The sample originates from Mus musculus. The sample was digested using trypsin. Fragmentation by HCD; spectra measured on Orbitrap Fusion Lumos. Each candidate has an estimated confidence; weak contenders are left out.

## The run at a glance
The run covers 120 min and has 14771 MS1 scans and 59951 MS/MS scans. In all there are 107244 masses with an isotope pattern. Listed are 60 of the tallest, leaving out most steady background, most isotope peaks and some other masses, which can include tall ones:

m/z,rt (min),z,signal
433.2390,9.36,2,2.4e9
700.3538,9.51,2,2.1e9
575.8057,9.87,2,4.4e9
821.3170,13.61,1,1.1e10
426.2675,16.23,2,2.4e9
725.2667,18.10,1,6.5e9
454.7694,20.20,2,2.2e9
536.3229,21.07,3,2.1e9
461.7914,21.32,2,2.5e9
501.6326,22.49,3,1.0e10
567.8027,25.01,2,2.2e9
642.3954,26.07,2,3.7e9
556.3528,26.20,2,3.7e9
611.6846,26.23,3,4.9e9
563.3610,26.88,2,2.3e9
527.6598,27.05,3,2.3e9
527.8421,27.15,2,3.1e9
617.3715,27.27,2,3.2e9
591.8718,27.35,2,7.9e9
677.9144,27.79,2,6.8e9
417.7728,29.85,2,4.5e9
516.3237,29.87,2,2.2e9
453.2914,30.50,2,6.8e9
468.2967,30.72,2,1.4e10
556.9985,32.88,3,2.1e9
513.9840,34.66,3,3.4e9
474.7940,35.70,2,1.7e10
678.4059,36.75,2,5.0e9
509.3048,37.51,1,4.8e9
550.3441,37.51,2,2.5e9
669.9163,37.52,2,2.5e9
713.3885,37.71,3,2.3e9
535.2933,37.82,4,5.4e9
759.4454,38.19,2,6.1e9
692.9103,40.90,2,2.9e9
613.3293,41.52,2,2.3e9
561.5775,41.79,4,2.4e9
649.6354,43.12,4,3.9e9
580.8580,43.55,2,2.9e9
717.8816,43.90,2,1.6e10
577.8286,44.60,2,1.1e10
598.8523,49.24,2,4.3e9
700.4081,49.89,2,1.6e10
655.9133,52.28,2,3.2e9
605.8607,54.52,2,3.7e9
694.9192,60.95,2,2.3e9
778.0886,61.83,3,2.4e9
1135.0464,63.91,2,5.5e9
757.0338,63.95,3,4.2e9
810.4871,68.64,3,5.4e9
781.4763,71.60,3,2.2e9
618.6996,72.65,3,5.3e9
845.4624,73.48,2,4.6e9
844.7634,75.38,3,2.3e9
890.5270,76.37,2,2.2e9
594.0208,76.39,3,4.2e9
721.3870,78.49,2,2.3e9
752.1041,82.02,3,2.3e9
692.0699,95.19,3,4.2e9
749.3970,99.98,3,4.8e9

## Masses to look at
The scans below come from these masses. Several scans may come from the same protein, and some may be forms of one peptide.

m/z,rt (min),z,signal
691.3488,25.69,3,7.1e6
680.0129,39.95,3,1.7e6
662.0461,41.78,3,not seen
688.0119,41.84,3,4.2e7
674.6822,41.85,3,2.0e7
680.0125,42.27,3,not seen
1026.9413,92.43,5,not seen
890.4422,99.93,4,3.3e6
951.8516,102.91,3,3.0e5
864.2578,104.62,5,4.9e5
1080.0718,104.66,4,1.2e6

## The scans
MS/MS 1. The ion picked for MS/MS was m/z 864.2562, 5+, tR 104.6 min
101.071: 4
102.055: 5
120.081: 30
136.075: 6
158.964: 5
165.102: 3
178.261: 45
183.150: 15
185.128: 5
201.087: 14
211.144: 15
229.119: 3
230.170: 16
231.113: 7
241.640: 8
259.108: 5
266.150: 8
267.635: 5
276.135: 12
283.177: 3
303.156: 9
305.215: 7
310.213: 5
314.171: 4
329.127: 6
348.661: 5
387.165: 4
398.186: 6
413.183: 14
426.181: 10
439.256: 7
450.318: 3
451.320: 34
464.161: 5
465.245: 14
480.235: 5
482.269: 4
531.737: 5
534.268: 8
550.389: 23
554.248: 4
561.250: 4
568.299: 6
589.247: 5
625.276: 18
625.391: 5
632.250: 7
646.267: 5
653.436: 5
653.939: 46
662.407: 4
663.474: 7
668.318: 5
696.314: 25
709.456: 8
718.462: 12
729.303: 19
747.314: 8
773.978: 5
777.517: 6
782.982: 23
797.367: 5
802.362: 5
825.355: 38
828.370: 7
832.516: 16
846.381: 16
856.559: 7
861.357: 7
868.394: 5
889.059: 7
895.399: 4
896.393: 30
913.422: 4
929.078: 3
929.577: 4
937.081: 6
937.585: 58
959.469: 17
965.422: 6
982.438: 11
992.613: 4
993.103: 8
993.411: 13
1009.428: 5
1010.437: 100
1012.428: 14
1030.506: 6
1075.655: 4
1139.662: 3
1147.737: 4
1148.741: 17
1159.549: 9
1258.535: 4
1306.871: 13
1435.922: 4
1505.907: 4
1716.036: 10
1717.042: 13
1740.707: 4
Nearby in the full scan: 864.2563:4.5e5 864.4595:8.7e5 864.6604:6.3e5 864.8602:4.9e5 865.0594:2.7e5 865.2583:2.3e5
ID: (tmtpro)-C(cam)C(cam)AEANPPAC(cam)YGTVLAEFQPLVEEPK(tmtpro)NLVK(tmtpro)
ID confidence: near certain
Alternatives: none in contention
From: Albumin (Alb, P07724)
Labelled peaks: 1010.44 -> b6, 937.59 -> y11^2, 653.94 -> y6^2, 825.36 -> b4, 451.32 -> y1, 896.39 -> b5, 120.08 -> F immonium, 696.31 -> b3, 550.39 -> y2, 782.98 -> y8^2, 625.28 -> b2, 832.52 -> y9^2, 211.14 -> int. PL, 183.15 -> int. PL-CO, 201.09 -> int. AE, 465.25 -> b1, 993.41 -> b6-NH3, 1306.87 -> y6, 718.46 -> y7^2, 276.14 -> int. FQ, 982.44 -> a6, 426.18 -> int. PPAC(cam), 266.15 -> int. PPA, 993.10 -> y12-NH3^2, 709.46 -> y7-H2O^2, 439.26 -> int. PLVE, 305.22 -> cleaved tag, 889.06 -> y10^2, 856.56 -> int. PK(tmtpro)NLV, 663.47 -> y3, 568.30 -> int. PLVEE, 136.08 -> Y immonium, 329.13 -> int. PAC(cam), 777.52 -> y4, 625.39 -> y11^3, 589.25 -> int. PPAC(cam)Y, 185.13 -> int. LA, 668.32 -> a3, 773.98 -> y8-H2O^2, 310.21 -> int. PLV, 797.37 -> a4, 102.06 -> E immonium, 868.39 -> a5, 646.27 -> int. PPAC(cam)YG, 314.17 -> int. LAE, 1435.92 -> y7, 929.58 -> y11-NH3^2 isotope, 101.07 -> Q immonium, 992.61 -> y12-H2O^2, 229.12 -> int. VE, 1139.66 -> y14^2, 929.08 -> y11-NH3^2

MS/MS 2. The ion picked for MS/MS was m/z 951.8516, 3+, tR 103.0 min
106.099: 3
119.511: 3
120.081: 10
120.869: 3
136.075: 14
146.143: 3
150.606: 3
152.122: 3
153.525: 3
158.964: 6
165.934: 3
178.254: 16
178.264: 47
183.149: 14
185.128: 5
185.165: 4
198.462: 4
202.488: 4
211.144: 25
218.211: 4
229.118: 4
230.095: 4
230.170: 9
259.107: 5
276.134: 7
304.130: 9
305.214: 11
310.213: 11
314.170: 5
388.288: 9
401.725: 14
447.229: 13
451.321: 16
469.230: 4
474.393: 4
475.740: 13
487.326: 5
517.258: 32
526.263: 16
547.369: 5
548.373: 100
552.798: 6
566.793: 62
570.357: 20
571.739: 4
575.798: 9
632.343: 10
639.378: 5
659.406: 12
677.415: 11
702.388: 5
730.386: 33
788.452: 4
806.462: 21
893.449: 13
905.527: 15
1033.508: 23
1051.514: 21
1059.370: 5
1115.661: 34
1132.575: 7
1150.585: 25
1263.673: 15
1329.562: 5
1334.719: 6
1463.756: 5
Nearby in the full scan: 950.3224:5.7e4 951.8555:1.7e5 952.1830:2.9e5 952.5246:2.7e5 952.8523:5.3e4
ID: (tmtpro)-PPAC(cam)YGTVLAEFQPLVEEPK(tmtpro)
ID confidence: near certain
Alternatives: none in contention
From: Albumin (Alb, P07724)
Labelled peaks: 548.37 -> y2, 1115.66 -> y7, 730.39 -> b4, 211.14 -> int. PL, 1150.59 -> b8, 1033.51 -> b7-H2O, 806.46 -> y4, 1051.51 -> b7, 570.36 -> b3, 451.32 -> y1, 905.53 -> y5, 1263.67 -> b9, 183.15 -> int. PL-CO, 136.08 -> Y immonium, 893.45 -> b5, 659.41 -> y3-H2O, 305.21 -> cleaved tag, 310.21 -> int. PLV, 677.42 -> y3, 120.08 -> F immonium, 276.13 -> int. FQ, 1132.58 -> b8-H2O, 1334.72 -> b10, 1463.76 -> b11, 702.39 -> a4, 185.13 -> int. LA, 314.17 -> int. LAE, 788.45 -> y4-H2O, 229.12 -> int. VE

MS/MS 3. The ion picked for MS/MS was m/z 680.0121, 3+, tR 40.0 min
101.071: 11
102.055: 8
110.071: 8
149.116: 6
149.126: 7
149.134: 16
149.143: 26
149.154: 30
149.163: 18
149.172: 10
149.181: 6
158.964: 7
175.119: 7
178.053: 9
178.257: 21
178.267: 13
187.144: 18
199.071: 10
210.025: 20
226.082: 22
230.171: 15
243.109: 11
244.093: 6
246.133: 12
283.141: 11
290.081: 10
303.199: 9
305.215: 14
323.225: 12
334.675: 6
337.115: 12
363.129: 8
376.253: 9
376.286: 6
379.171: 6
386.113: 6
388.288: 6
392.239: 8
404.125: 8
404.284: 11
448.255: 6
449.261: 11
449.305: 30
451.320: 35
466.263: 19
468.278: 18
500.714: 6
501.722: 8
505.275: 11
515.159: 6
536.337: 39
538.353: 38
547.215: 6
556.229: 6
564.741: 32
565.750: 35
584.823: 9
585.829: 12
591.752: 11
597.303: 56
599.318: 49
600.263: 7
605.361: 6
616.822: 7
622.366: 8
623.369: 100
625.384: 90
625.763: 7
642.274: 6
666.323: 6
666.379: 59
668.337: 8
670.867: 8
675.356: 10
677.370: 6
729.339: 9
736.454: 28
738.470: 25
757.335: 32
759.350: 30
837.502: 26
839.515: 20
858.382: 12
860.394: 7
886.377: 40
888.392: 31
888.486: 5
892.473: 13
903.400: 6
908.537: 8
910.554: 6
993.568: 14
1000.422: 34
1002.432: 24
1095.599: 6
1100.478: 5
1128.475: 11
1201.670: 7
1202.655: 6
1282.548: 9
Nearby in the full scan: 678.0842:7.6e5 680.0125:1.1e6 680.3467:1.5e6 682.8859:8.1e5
ID: none found

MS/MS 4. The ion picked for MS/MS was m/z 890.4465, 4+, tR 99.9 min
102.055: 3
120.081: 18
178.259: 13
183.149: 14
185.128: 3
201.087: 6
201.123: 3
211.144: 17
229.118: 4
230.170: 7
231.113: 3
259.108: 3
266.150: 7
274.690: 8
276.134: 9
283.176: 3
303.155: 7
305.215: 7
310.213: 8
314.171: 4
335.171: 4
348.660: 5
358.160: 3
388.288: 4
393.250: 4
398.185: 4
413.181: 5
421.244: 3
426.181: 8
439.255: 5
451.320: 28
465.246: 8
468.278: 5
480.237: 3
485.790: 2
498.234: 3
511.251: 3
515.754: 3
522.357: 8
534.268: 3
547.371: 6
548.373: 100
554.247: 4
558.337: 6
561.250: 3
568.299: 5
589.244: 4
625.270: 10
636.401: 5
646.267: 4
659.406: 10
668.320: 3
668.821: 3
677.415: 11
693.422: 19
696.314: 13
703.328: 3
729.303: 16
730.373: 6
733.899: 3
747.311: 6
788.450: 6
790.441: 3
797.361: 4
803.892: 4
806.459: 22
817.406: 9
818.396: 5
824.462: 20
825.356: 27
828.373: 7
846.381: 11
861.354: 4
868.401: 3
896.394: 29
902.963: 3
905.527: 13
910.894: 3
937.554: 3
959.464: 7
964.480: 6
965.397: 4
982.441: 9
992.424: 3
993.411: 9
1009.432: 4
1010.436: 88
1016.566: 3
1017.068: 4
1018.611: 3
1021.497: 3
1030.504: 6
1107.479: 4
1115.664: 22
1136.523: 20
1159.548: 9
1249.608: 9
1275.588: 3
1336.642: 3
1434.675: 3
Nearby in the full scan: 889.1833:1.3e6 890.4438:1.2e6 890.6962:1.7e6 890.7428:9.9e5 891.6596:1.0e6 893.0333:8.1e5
Relative to scan 2, this peptide measures about 705.22 Da heavier. The peaks in common include scan 2's y1, y2, y3, y4, y5 and y7. Moved by the same mass: scan 2's b3 to 1275.59 (b9 here).
ID: (tmtpro)-C(cam)C(cam)AEANPPAC(cam)YGTVLAEFQPLVEEPK(tmtpro)
ID confidence: near certain
Alternatives: none in contention
From: Albumin (Alb, P07724)
Labelled peaks: 548.37 -> y2, 1010.44 -> b6, 896.39 -> b5, 451.32 -> y1, 825.36 -> b4, 1115.66 -> y7, 806.46 -> y4, 120.08 -> F immonium, 211.14 -> int. PL, 183.15 -> int. PL-CO, 905.53 -> y5, 696.31 -> b3, 677.42 -> y3, 659.41 -> y3-H2O, 625.27 -> b2, 982.44 -> a6, 276.13 -> int. FQ, 993.41 -> b6-NH3, 465.25 -> b1, 274.69 -> y2^2, 426.18 -> int. PPAC(cam), 310.21 -> int. PLV, 266.15 -> int. PPA, 305.22 -> cleaved tag, 788.45 -> y4-H2O, 558.34 -> y7^2, 201.09 -> int. AE, 439.26 -> int. PLVE, 568.30 -> int. PLVEE, 589.24 -> int. PPAC(cam)Y, 797.36 -> a4, 314.17 -> int. LAE, 229.12 -> int. VE, 646.27 -> int. PPAC(cam)YG, 358.16 -> int. VEE, 201.12 -> int. TV, 1018.61 -> y6, 992.42 -> b6-H2O, 102.06 -> E immonium, 185.13 -> int. LA, 868.40 -> a5, 1275.59 -> b9, 668.32 -> a3

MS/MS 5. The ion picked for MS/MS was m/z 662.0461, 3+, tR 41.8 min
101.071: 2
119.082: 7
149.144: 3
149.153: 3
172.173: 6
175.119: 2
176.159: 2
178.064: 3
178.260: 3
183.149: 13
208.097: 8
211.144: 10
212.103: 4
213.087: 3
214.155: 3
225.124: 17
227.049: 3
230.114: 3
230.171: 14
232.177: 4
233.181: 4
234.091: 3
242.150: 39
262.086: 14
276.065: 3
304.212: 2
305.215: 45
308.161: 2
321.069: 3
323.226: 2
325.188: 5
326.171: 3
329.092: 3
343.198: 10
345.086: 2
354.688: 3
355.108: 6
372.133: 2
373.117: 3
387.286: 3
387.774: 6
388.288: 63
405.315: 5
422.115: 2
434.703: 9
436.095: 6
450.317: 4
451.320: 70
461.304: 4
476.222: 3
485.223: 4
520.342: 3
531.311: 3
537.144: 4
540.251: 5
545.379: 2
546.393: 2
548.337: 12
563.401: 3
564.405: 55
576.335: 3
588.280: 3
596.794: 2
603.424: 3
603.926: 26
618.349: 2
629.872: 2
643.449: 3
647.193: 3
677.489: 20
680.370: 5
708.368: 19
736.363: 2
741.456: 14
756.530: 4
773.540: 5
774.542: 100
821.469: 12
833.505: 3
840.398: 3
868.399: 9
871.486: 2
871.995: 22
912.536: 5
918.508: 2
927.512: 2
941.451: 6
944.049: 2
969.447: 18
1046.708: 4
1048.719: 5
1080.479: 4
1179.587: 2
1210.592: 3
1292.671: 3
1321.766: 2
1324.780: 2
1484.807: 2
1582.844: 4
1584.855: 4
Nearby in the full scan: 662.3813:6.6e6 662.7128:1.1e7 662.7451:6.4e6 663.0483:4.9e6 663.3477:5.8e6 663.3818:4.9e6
ID: LQTC(cam)C(cam)DK(tmtpro)PLLK(tmtpro)
ID confidence: near certain
Alternatives: none in contention
From: Albumin (Alb, P07724)
Labelled peaks: 774.54 -> y4, 451.32 -> y1, 564.41 -> y2, 305.22 -> cleaved tag, 242.15 -> b2, 603.93 -> y5^2, 872.00 -> y9^2, 677.49 -> y3, 708.37 -> int. C(cam)DK(tmtpro), 225.12 -> b2-NH3, 262.09 -> int. TC(cam), 741.46 -> y7^2, 183.15 -> int. PL-CO, 548.34 -> int. DK(tmtpro), 821.47 -> y8^2, 211.14 -> int. PL, 343.20 -> b3, 868.40 -> int. C(cam)C(cam)DK(tmtpro), 436.10 -> int. C(cam)C(cam)D, 387.77 -> y4^2, 325.19 -> b3-H2O, 537.14 -> int. TC(cam)C(cam)D, 756.53 -> y4-H2O, 485.22 -> b4-H2O, 212.10 -> int. QT-H2O, 321.07 -> int. C(cam)C(cam), 230.11 -> int. QT, 326.17 -> b3-NH3, 234.09 -> int. TC(cam)-CO, 214.16 -> a2, 276.07 -> int. C(cam)D, 1210.59 -> b7, 643.45 -> int. K(tmtpro)PL, 520.34 -> int. DK(tmtpro)-CO, 596.79 -> b7-H2O^2, 927.51 -> y10-NH3^2, 101.07 -> Q immonium, 546.39 -> y2-H2O, 422.12 -> int. TC(cam)C(cam)

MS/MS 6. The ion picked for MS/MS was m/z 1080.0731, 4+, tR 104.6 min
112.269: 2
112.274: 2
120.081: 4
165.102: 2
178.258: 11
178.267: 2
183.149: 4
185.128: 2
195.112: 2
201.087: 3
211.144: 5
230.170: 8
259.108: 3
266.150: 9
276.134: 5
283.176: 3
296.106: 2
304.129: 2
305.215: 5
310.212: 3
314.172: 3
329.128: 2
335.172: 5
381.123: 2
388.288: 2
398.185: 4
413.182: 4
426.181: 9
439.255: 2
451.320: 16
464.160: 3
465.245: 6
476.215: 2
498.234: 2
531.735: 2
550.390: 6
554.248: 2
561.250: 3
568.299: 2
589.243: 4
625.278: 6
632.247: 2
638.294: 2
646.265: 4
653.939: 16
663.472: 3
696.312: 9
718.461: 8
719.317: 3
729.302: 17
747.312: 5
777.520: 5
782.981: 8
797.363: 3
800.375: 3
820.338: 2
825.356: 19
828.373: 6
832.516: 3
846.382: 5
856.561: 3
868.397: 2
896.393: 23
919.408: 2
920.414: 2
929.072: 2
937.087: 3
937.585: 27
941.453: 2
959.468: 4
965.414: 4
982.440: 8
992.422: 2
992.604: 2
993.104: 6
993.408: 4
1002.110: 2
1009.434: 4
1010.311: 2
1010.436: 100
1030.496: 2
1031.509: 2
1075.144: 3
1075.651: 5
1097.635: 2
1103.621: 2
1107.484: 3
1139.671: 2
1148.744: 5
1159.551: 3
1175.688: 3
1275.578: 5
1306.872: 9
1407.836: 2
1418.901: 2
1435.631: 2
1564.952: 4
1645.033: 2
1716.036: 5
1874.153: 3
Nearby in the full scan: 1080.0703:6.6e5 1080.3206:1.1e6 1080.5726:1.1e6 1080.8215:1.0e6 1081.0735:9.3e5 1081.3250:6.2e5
Same neutral mass as scan 1, in a different charge state and at about the same time. The peaks in common include scan 1's y4, y6, y6^2, y7^2, y8^2, y9^2, y11^2 and y14^2.
ID: (tmtpro)-C(cam)C(cam)AEANPPAC(cam)YGTVLAEFQPLVEEPK(tmtpro)NLVK(tmtpro)
ID confidence: near certain
Alternatives: none in contention
From: Albumin (Alb, P07724)
Labelled peaks: 1010.44 -> b6, 937.59 -> y11^2, 896.39 -> b5, 825.36 -> b4, 653.94 -> y6^2, 451.32 -> y1, 1306.87 -> y6, 266.15 -> int. PPA, 426.18 -> int. PPAC(cam), 696.31 -> b3, 782.98 -> y8^2, 982.44 -> a6, 718.46 -> y7^2, 993.10 -> y12-NH3^2, 465.25 -> b1, 550.39 -> y2, 625.28 -> b2, 777.52 -> y4, 305.22 -> cleaved tag, 1075.65 -> y13^2 isotope, 276.13 -> int. FQ, 1275.58 -> b9, 211.14 -> int. PL, 993.41 -> b6-NH3, 589.24 -> int. PPAC(cam)Y, 1564.95 -> y8, 120.08 -> F immonium, 183.15 -> int. PL-CO, 646.27 -> int. PPAC(cam)YG, 310.21 -> int. PLV, 314.17 -> int. LAE, 797.36 -> a4, 1107.48 -> b7, 663.47 -> y3, 1075.14 -> y13^2, 1874.15 -> y11, 201.09 -> int. AE, 856.56 -> int. PK(tmtpro)NLV, 832.52 -> y9^2, 185.13 -> int. LA, 568.30 -> int. PLVEE, 439.26 -> int. PLVE, 868.40 -> a5, 992.42 -> b6-H2O, 992.60 -> y12-H2O^2, 1139.67 -> y14^2, 476.22 -> int. AEFQ, 929.07 -> y11-NH3^2, 195.11 -> int. PP, 381.12 -> int. C(cam)YG, 1418.90 -> y7-NH3, 329.13 -> int. PAC(cam)

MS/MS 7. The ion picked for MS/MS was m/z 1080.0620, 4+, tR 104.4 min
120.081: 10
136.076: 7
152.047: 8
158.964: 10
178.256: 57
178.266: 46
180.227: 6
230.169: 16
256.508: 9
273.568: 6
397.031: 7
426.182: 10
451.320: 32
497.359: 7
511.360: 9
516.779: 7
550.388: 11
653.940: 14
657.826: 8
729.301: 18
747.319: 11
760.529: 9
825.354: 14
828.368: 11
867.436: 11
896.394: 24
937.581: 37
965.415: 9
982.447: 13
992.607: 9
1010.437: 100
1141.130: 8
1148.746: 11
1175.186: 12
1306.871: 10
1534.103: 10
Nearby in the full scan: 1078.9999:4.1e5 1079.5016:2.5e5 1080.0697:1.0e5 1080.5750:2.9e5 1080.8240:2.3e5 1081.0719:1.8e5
Same neutral mass as scan 1, in a different charge state and at about the same time. The peaks in common include that scan's b4, b5, b6, y1, y2, y6, y6^2 and y11^2.
ID: (tmtpro)-C(cam)C(cam)AEANPPAC(cam)YGTVLAEFQPLVEEPK(tmtpro)NLVK(tmtpro)
ID confidence: very likely
Alternatives: none in contention
From: Albumin (Alb, P07724)
Labelled peaks: 1010.44 -> b6, 937.58 -> y11^2, 451.32 -> y1, 896.39 -> b5, 825.35 -> b4, 653.94 -> y6^2, 982.45 -> a6, 1175.19 -> y15^2, 550.39 -> y2, 1306.87 -> y6, 120.08 -> F immonium, 426.18 -> int. PPAC(cam), 992.61 -> y12-H2O^2, 136.08 -> Y immonium

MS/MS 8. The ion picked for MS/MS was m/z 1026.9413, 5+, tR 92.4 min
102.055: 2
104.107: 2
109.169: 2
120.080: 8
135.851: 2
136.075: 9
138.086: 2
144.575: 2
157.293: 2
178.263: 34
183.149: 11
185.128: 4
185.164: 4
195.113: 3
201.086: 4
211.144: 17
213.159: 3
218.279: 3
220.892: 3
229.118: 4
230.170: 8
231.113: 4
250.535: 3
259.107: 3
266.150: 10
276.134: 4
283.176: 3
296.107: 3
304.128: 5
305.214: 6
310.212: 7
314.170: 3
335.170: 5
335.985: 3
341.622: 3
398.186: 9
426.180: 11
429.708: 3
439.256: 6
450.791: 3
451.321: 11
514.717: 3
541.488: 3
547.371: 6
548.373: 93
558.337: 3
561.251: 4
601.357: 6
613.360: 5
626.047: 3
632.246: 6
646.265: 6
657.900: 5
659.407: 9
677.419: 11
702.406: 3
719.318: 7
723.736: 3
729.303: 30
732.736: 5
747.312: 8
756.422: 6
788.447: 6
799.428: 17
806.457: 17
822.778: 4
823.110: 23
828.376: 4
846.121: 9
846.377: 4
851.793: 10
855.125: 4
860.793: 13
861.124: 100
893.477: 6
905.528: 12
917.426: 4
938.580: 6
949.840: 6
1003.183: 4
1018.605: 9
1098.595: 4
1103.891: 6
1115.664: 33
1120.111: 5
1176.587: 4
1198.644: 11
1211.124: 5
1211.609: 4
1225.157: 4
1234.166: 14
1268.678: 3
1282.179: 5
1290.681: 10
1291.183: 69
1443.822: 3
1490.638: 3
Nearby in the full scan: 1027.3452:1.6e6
ID: (tmtpro)-K(tmtpro)YEATLEK(tmtpro)C(cam)C(cam)AEANPPAC(cam)YGTVLAEFQPLVEEPK(tmtpro) picked at isotope +1
ID confidence: very likely
Alternatives: (tmtpro)-K(tmtpro)YEATLEK(tmtpro)C(cam)C(cam)AEANPPAC(cam)YGTVLAEFQ(deam)PLVEEPK(tmtpro) [long shot]
The 1 Da shift has two readings: isotope or deamidation.
From: Albumin (Alb, P07724)
Labelled peaks (best match): 861.12 -> b14^3, 548.37 -> y2, 1291.18 -> b14^2, 1115.66 -> y7, 823.11 -> b13^3, 806.46 -> y4, 799.43 -> b12^3, 211.14 -> int. PL, 1234.17 -> b13^2, 905.53 -> y5, 677.42 -> y3, 183.15 -> int. PL-CO, 426.18 -> int. PPAC(cam), 451.32 -> y1, 1198.64 -> b12^2, 266.15 -> int. PPA, 1018.61 -> y6, 659.41 -> y3-H2O, 136.08 -> Y immonium, 120.08 -> F immonium, 310.21 -> int. PLV, 788.45 -> y4-H2O, 305.21 -> cleaved tag, 601.36 -> b5^2, 439.26 -> int. PLVE, 646.27 -> int. PPAC(cam)YG, 893.48 -> b15^3, 938.58 -> b8^2, 756.42 -> b11^3, 1282.18 -> b14-H2O^2, 732.74 -> b10^3, 613.36 -> y8-H2O^2, 657.90 -> b6^2, 185.16 -> int. VL-CO, 276.13 -> int. FQ, 229.12 -> int. VE, 1225.16 -> b13-H2O^2, 201.09 -> int. EA, 1098.60 -> b10^2, 185.13 -> int. LA, 626.05 -> b8^3, 314.17 -> int. LAE, 1443.82 -> b7, 558.34 -> y7^2, 450.79 -> b2^2, 213.16 -> int. VL, 195.11 -> int. PP, 102.06 -> E immonium

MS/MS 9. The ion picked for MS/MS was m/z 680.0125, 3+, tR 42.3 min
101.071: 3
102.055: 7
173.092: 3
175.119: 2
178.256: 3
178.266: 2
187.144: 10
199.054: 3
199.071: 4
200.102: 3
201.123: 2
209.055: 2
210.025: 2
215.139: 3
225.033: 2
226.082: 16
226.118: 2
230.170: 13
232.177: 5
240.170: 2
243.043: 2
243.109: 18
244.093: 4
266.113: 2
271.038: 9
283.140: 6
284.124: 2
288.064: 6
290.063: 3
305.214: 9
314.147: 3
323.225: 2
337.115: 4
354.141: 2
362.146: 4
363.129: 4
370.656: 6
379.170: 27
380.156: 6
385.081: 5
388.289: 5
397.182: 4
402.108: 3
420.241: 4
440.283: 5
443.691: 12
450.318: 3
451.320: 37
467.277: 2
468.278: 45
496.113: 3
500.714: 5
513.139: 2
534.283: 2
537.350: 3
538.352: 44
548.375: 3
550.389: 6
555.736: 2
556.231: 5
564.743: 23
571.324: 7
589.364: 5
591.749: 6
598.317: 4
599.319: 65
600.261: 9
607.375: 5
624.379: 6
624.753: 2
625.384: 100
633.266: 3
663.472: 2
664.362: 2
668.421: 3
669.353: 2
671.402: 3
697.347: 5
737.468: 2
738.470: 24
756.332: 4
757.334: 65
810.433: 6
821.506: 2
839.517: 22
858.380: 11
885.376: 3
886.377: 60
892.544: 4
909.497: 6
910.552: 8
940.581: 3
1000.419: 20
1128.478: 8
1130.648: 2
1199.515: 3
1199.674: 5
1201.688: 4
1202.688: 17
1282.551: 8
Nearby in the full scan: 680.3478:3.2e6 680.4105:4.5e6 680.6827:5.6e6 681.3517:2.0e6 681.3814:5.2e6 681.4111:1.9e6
ID: (tmtpro)-YM(ox)C(cam)E(-h2o)NQATISSK(tmtpro)
ID confidence: very likely
Alternatives: none in contention
From: Albumin (Alb, P07724)
Labelled peaks: 625.38 -> y3, 757.33 -> b3-H2O, 886.38 -> b4, 468.28 -> b1, 538.35 -> y2, 451.32 -> y1, 738.47 -> y4, 839.52 -> y5, 1000.42 -> b5, 243.11 -> int. NQ, 226.08 -> int. E(-h2o)N, 858.38 -> a4, 187.14 -> int. TI-CO, 305.21 -> cleaved tag, 910.55 -> y6, 1128.48 -> b6, 1282.55 -> b8-H2O, 607.38 -> y3-H2O, 440.28 -> a1, 892.54 -> y6-H2O, 101.07 -> Q immonium, 314.15 -> int. NQA, 1199.52 -> b7, 215.14 -> int. TI, 200.10 -> int. QA, 173.09 -> int. AT, 201.12 -> int. IS, 354.14 -> int. E(-h2o)NQ, 821.51 -> y5-H2O

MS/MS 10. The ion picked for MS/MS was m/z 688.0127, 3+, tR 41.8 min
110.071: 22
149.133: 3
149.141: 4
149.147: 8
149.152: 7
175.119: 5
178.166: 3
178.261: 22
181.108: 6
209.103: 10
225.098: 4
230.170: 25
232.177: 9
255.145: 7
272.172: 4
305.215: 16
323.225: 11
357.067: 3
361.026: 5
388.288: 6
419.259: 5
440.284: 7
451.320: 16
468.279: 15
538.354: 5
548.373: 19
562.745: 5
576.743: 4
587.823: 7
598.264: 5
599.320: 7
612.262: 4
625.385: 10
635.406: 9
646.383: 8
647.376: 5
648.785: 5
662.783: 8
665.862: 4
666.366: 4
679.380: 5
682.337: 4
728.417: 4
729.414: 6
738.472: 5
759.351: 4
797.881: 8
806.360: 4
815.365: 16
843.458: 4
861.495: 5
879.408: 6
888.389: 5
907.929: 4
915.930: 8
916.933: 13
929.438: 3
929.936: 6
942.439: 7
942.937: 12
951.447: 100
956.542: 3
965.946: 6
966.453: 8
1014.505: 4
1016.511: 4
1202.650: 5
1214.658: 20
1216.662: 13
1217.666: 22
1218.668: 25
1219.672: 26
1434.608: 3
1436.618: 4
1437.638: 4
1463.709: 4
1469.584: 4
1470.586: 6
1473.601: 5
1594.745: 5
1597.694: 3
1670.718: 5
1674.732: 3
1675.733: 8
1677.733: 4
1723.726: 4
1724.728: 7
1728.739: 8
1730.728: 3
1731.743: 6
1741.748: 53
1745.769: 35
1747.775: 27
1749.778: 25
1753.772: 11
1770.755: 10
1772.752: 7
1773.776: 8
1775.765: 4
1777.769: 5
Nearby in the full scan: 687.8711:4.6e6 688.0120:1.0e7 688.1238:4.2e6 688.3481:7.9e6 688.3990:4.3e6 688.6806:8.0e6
ID: no confident match

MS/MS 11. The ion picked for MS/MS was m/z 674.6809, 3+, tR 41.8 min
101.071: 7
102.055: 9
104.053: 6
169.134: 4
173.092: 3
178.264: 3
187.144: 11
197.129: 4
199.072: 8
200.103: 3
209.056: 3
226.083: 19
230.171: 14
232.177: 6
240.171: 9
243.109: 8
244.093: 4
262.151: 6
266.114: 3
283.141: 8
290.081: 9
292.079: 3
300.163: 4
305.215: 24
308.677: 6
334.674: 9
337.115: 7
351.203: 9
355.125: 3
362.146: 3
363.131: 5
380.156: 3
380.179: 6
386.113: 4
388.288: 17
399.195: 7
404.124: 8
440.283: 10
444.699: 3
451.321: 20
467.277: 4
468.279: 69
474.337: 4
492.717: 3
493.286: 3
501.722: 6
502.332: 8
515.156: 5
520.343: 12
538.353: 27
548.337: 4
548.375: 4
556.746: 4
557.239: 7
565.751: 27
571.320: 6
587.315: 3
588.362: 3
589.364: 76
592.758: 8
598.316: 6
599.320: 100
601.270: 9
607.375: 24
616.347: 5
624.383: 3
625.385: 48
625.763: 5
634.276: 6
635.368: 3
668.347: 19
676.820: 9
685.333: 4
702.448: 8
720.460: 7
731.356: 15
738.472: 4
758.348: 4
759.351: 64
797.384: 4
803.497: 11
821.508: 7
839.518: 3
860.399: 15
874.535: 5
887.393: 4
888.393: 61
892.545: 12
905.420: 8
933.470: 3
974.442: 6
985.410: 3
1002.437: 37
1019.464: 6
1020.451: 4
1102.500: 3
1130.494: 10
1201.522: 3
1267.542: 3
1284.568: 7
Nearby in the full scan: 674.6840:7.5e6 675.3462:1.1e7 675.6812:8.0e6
Relative to scan 9, this peptide measures about 15.99 Da lighter. The peaks in common include scan 9's b1, y1, y2, y3 and y4.
ID: (tmtpro)-YMC(cam)ENQAT(-h2o)ISSK(tmtpro)
ID confidence: very likely
Alternatives: none in contention
From: Albumin (Alb, P07724)
Labelled peaks: 599.32 -> b2, 468.28 -> b1, 759.35 -> b3, 888.39 -> b4, 625.39 -> y3, 1002.44 -> b5, 538.35 -> y2, 607.38 -> y3-H2O, 305.22 -> cleaved tag, 451.32 -> y1, 226.08 -> int. EN-H2O, 731.36 -> a3, 860.40 -> a4, 892.55 -> y6, 520.34 -> y2-H2O, 803.50 -> y5-H2O, 440.28 -> a1, 1130.49 -> b6, 102.06 -> E immonium, 290.08 -> int. C(cam)E, 283.14 -> int. QAT(-h2o), 243.11 -> int. NQ, 404.12 -> int. C(cam)EN, 101.07 -> Q immonium, 821.51 -> y5, 720.46 -> y4-H2O, 1284.57 -> b8, 571.32 -> a2, 974.44 -> a5, 104.05 -> M immonium, 874.54 -> y6-H2O, 738.47 -> y4, 244.09 -> int. EN, 386.11 -> int. C(cam)EN-H2O, 197.13 -> int. T(-h2o)I, 169.13 -> int. T(-h2o)I-CO, 985.41 -> b5-NH3, 1267.54 -> b8-NH3, 292.08 -> int. MC(cam), 1102.50 -> a6, 200.10 -> int. QA

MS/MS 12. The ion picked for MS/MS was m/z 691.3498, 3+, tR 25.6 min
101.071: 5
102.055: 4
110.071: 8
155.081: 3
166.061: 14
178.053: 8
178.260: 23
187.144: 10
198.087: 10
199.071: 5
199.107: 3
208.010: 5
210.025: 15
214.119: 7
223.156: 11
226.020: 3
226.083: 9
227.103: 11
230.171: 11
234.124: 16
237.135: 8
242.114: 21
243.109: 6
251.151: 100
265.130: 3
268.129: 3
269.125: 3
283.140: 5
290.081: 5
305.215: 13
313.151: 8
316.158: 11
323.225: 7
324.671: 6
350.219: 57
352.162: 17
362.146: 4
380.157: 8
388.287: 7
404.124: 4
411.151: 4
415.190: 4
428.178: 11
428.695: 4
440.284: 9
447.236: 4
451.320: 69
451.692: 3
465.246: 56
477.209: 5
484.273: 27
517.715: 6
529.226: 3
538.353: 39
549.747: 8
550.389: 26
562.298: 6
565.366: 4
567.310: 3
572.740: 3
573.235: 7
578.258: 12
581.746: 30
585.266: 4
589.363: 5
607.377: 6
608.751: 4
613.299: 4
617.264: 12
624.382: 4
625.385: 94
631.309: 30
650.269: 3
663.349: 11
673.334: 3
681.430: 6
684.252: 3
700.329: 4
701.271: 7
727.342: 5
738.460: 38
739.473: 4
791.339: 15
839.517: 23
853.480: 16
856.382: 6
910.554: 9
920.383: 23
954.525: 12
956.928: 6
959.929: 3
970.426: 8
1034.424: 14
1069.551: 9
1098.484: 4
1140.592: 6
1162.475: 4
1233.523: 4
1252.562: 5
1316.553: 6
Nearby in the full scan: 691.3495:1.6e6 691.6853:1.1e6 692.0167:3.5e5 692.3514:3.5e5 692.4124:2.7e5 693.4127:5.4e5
Relative to scan 11, the neutral mass is about 50.01 Da heavier. The peaks in common include that scan's y1, y2 and y3.
ID: (tmtpro)-YM(diox)C(cam)ENQATISSK(tmtpro)
ID confidence: very likely
Alternatives: none in contention
From: Albumin (Alb, P07724)
Labelled peaks: 625.39 -> y3, 451.32 -> y1, 538.35 -> y2, 631.31 -> b2, 920.38 -> b4, 839.52 -> y5, 791.34 -> b3, 1034.42 -> b5, 305.22 -> cleaved tag, 910.55 -> y6, 440.28 -> a1, 1316.55 -> b8-H2O, 607.38 -> y3-H2O, 101.07 -> Q immonium, 1162.48 -> b6, 613.30 -> b2-H2O, 404.12 -> int. C(cam)EN, 1233.52 -> b7, 102.06 -> E immonium

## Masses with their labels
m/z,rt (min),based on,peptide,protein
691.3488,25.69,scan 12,(tmtpro)-YM(diox)C(cam)ENQATISSK(tmtpro),Alb
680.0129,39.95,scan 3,unknown,-
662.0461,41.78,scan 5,LQTC(cam)C(cam)DK(tmtpro)PLLK(tmtpro),Alb
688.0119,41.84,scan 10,unknown,-
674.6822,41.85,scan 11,(tmtpro)-YMC(cam)ENQAT(-h2o)ISSK(tmtpro),Alb
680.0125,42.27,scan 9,(tmtpro)-YM(ox)C(cam)E(-h2o)NQATISSK(tmtpro),Alb
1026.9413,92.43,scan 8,(tmtpro)-K(tmtpro)YEATLEK(tmtpro)C(cam)C(cam)AEANPPAC(cam)YGTVLAEFQPLVEEPK(tmtpro) picked at isotope +1,Alb
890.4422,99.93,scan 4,(tmtpro)-C(cam)C(cam)AEANPPAC(cam)YGTVLAEFQPLVEEPK(tmtpro),Alb
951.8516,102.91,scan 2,(tmtpro)-PPAC(cam)YGTVLAEFQPLVEEPK(tmtpro),Alb
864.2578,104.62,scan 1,(tmtpro)-C(cam)C(cam)AEANPPAC(cam)YGTVLAEFQPLVEEPK(tmtpro)NLVK(tmtpro),Alb
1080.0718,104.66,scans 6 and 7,(tmtpro)-C(cam)C(cam)AEANPPAC(cam)YGTVLAEFQPLVEEPK(tmtpro)NLVK(tmtpro),Alb

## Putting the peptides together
- Scans 1, 2, 4, 5, 6, 7, 8, 9, 11 and 12: 6 peptides of Albumin (Alb, P07724). These scans cover residues 287-309 and 376-413 of its 608 residues.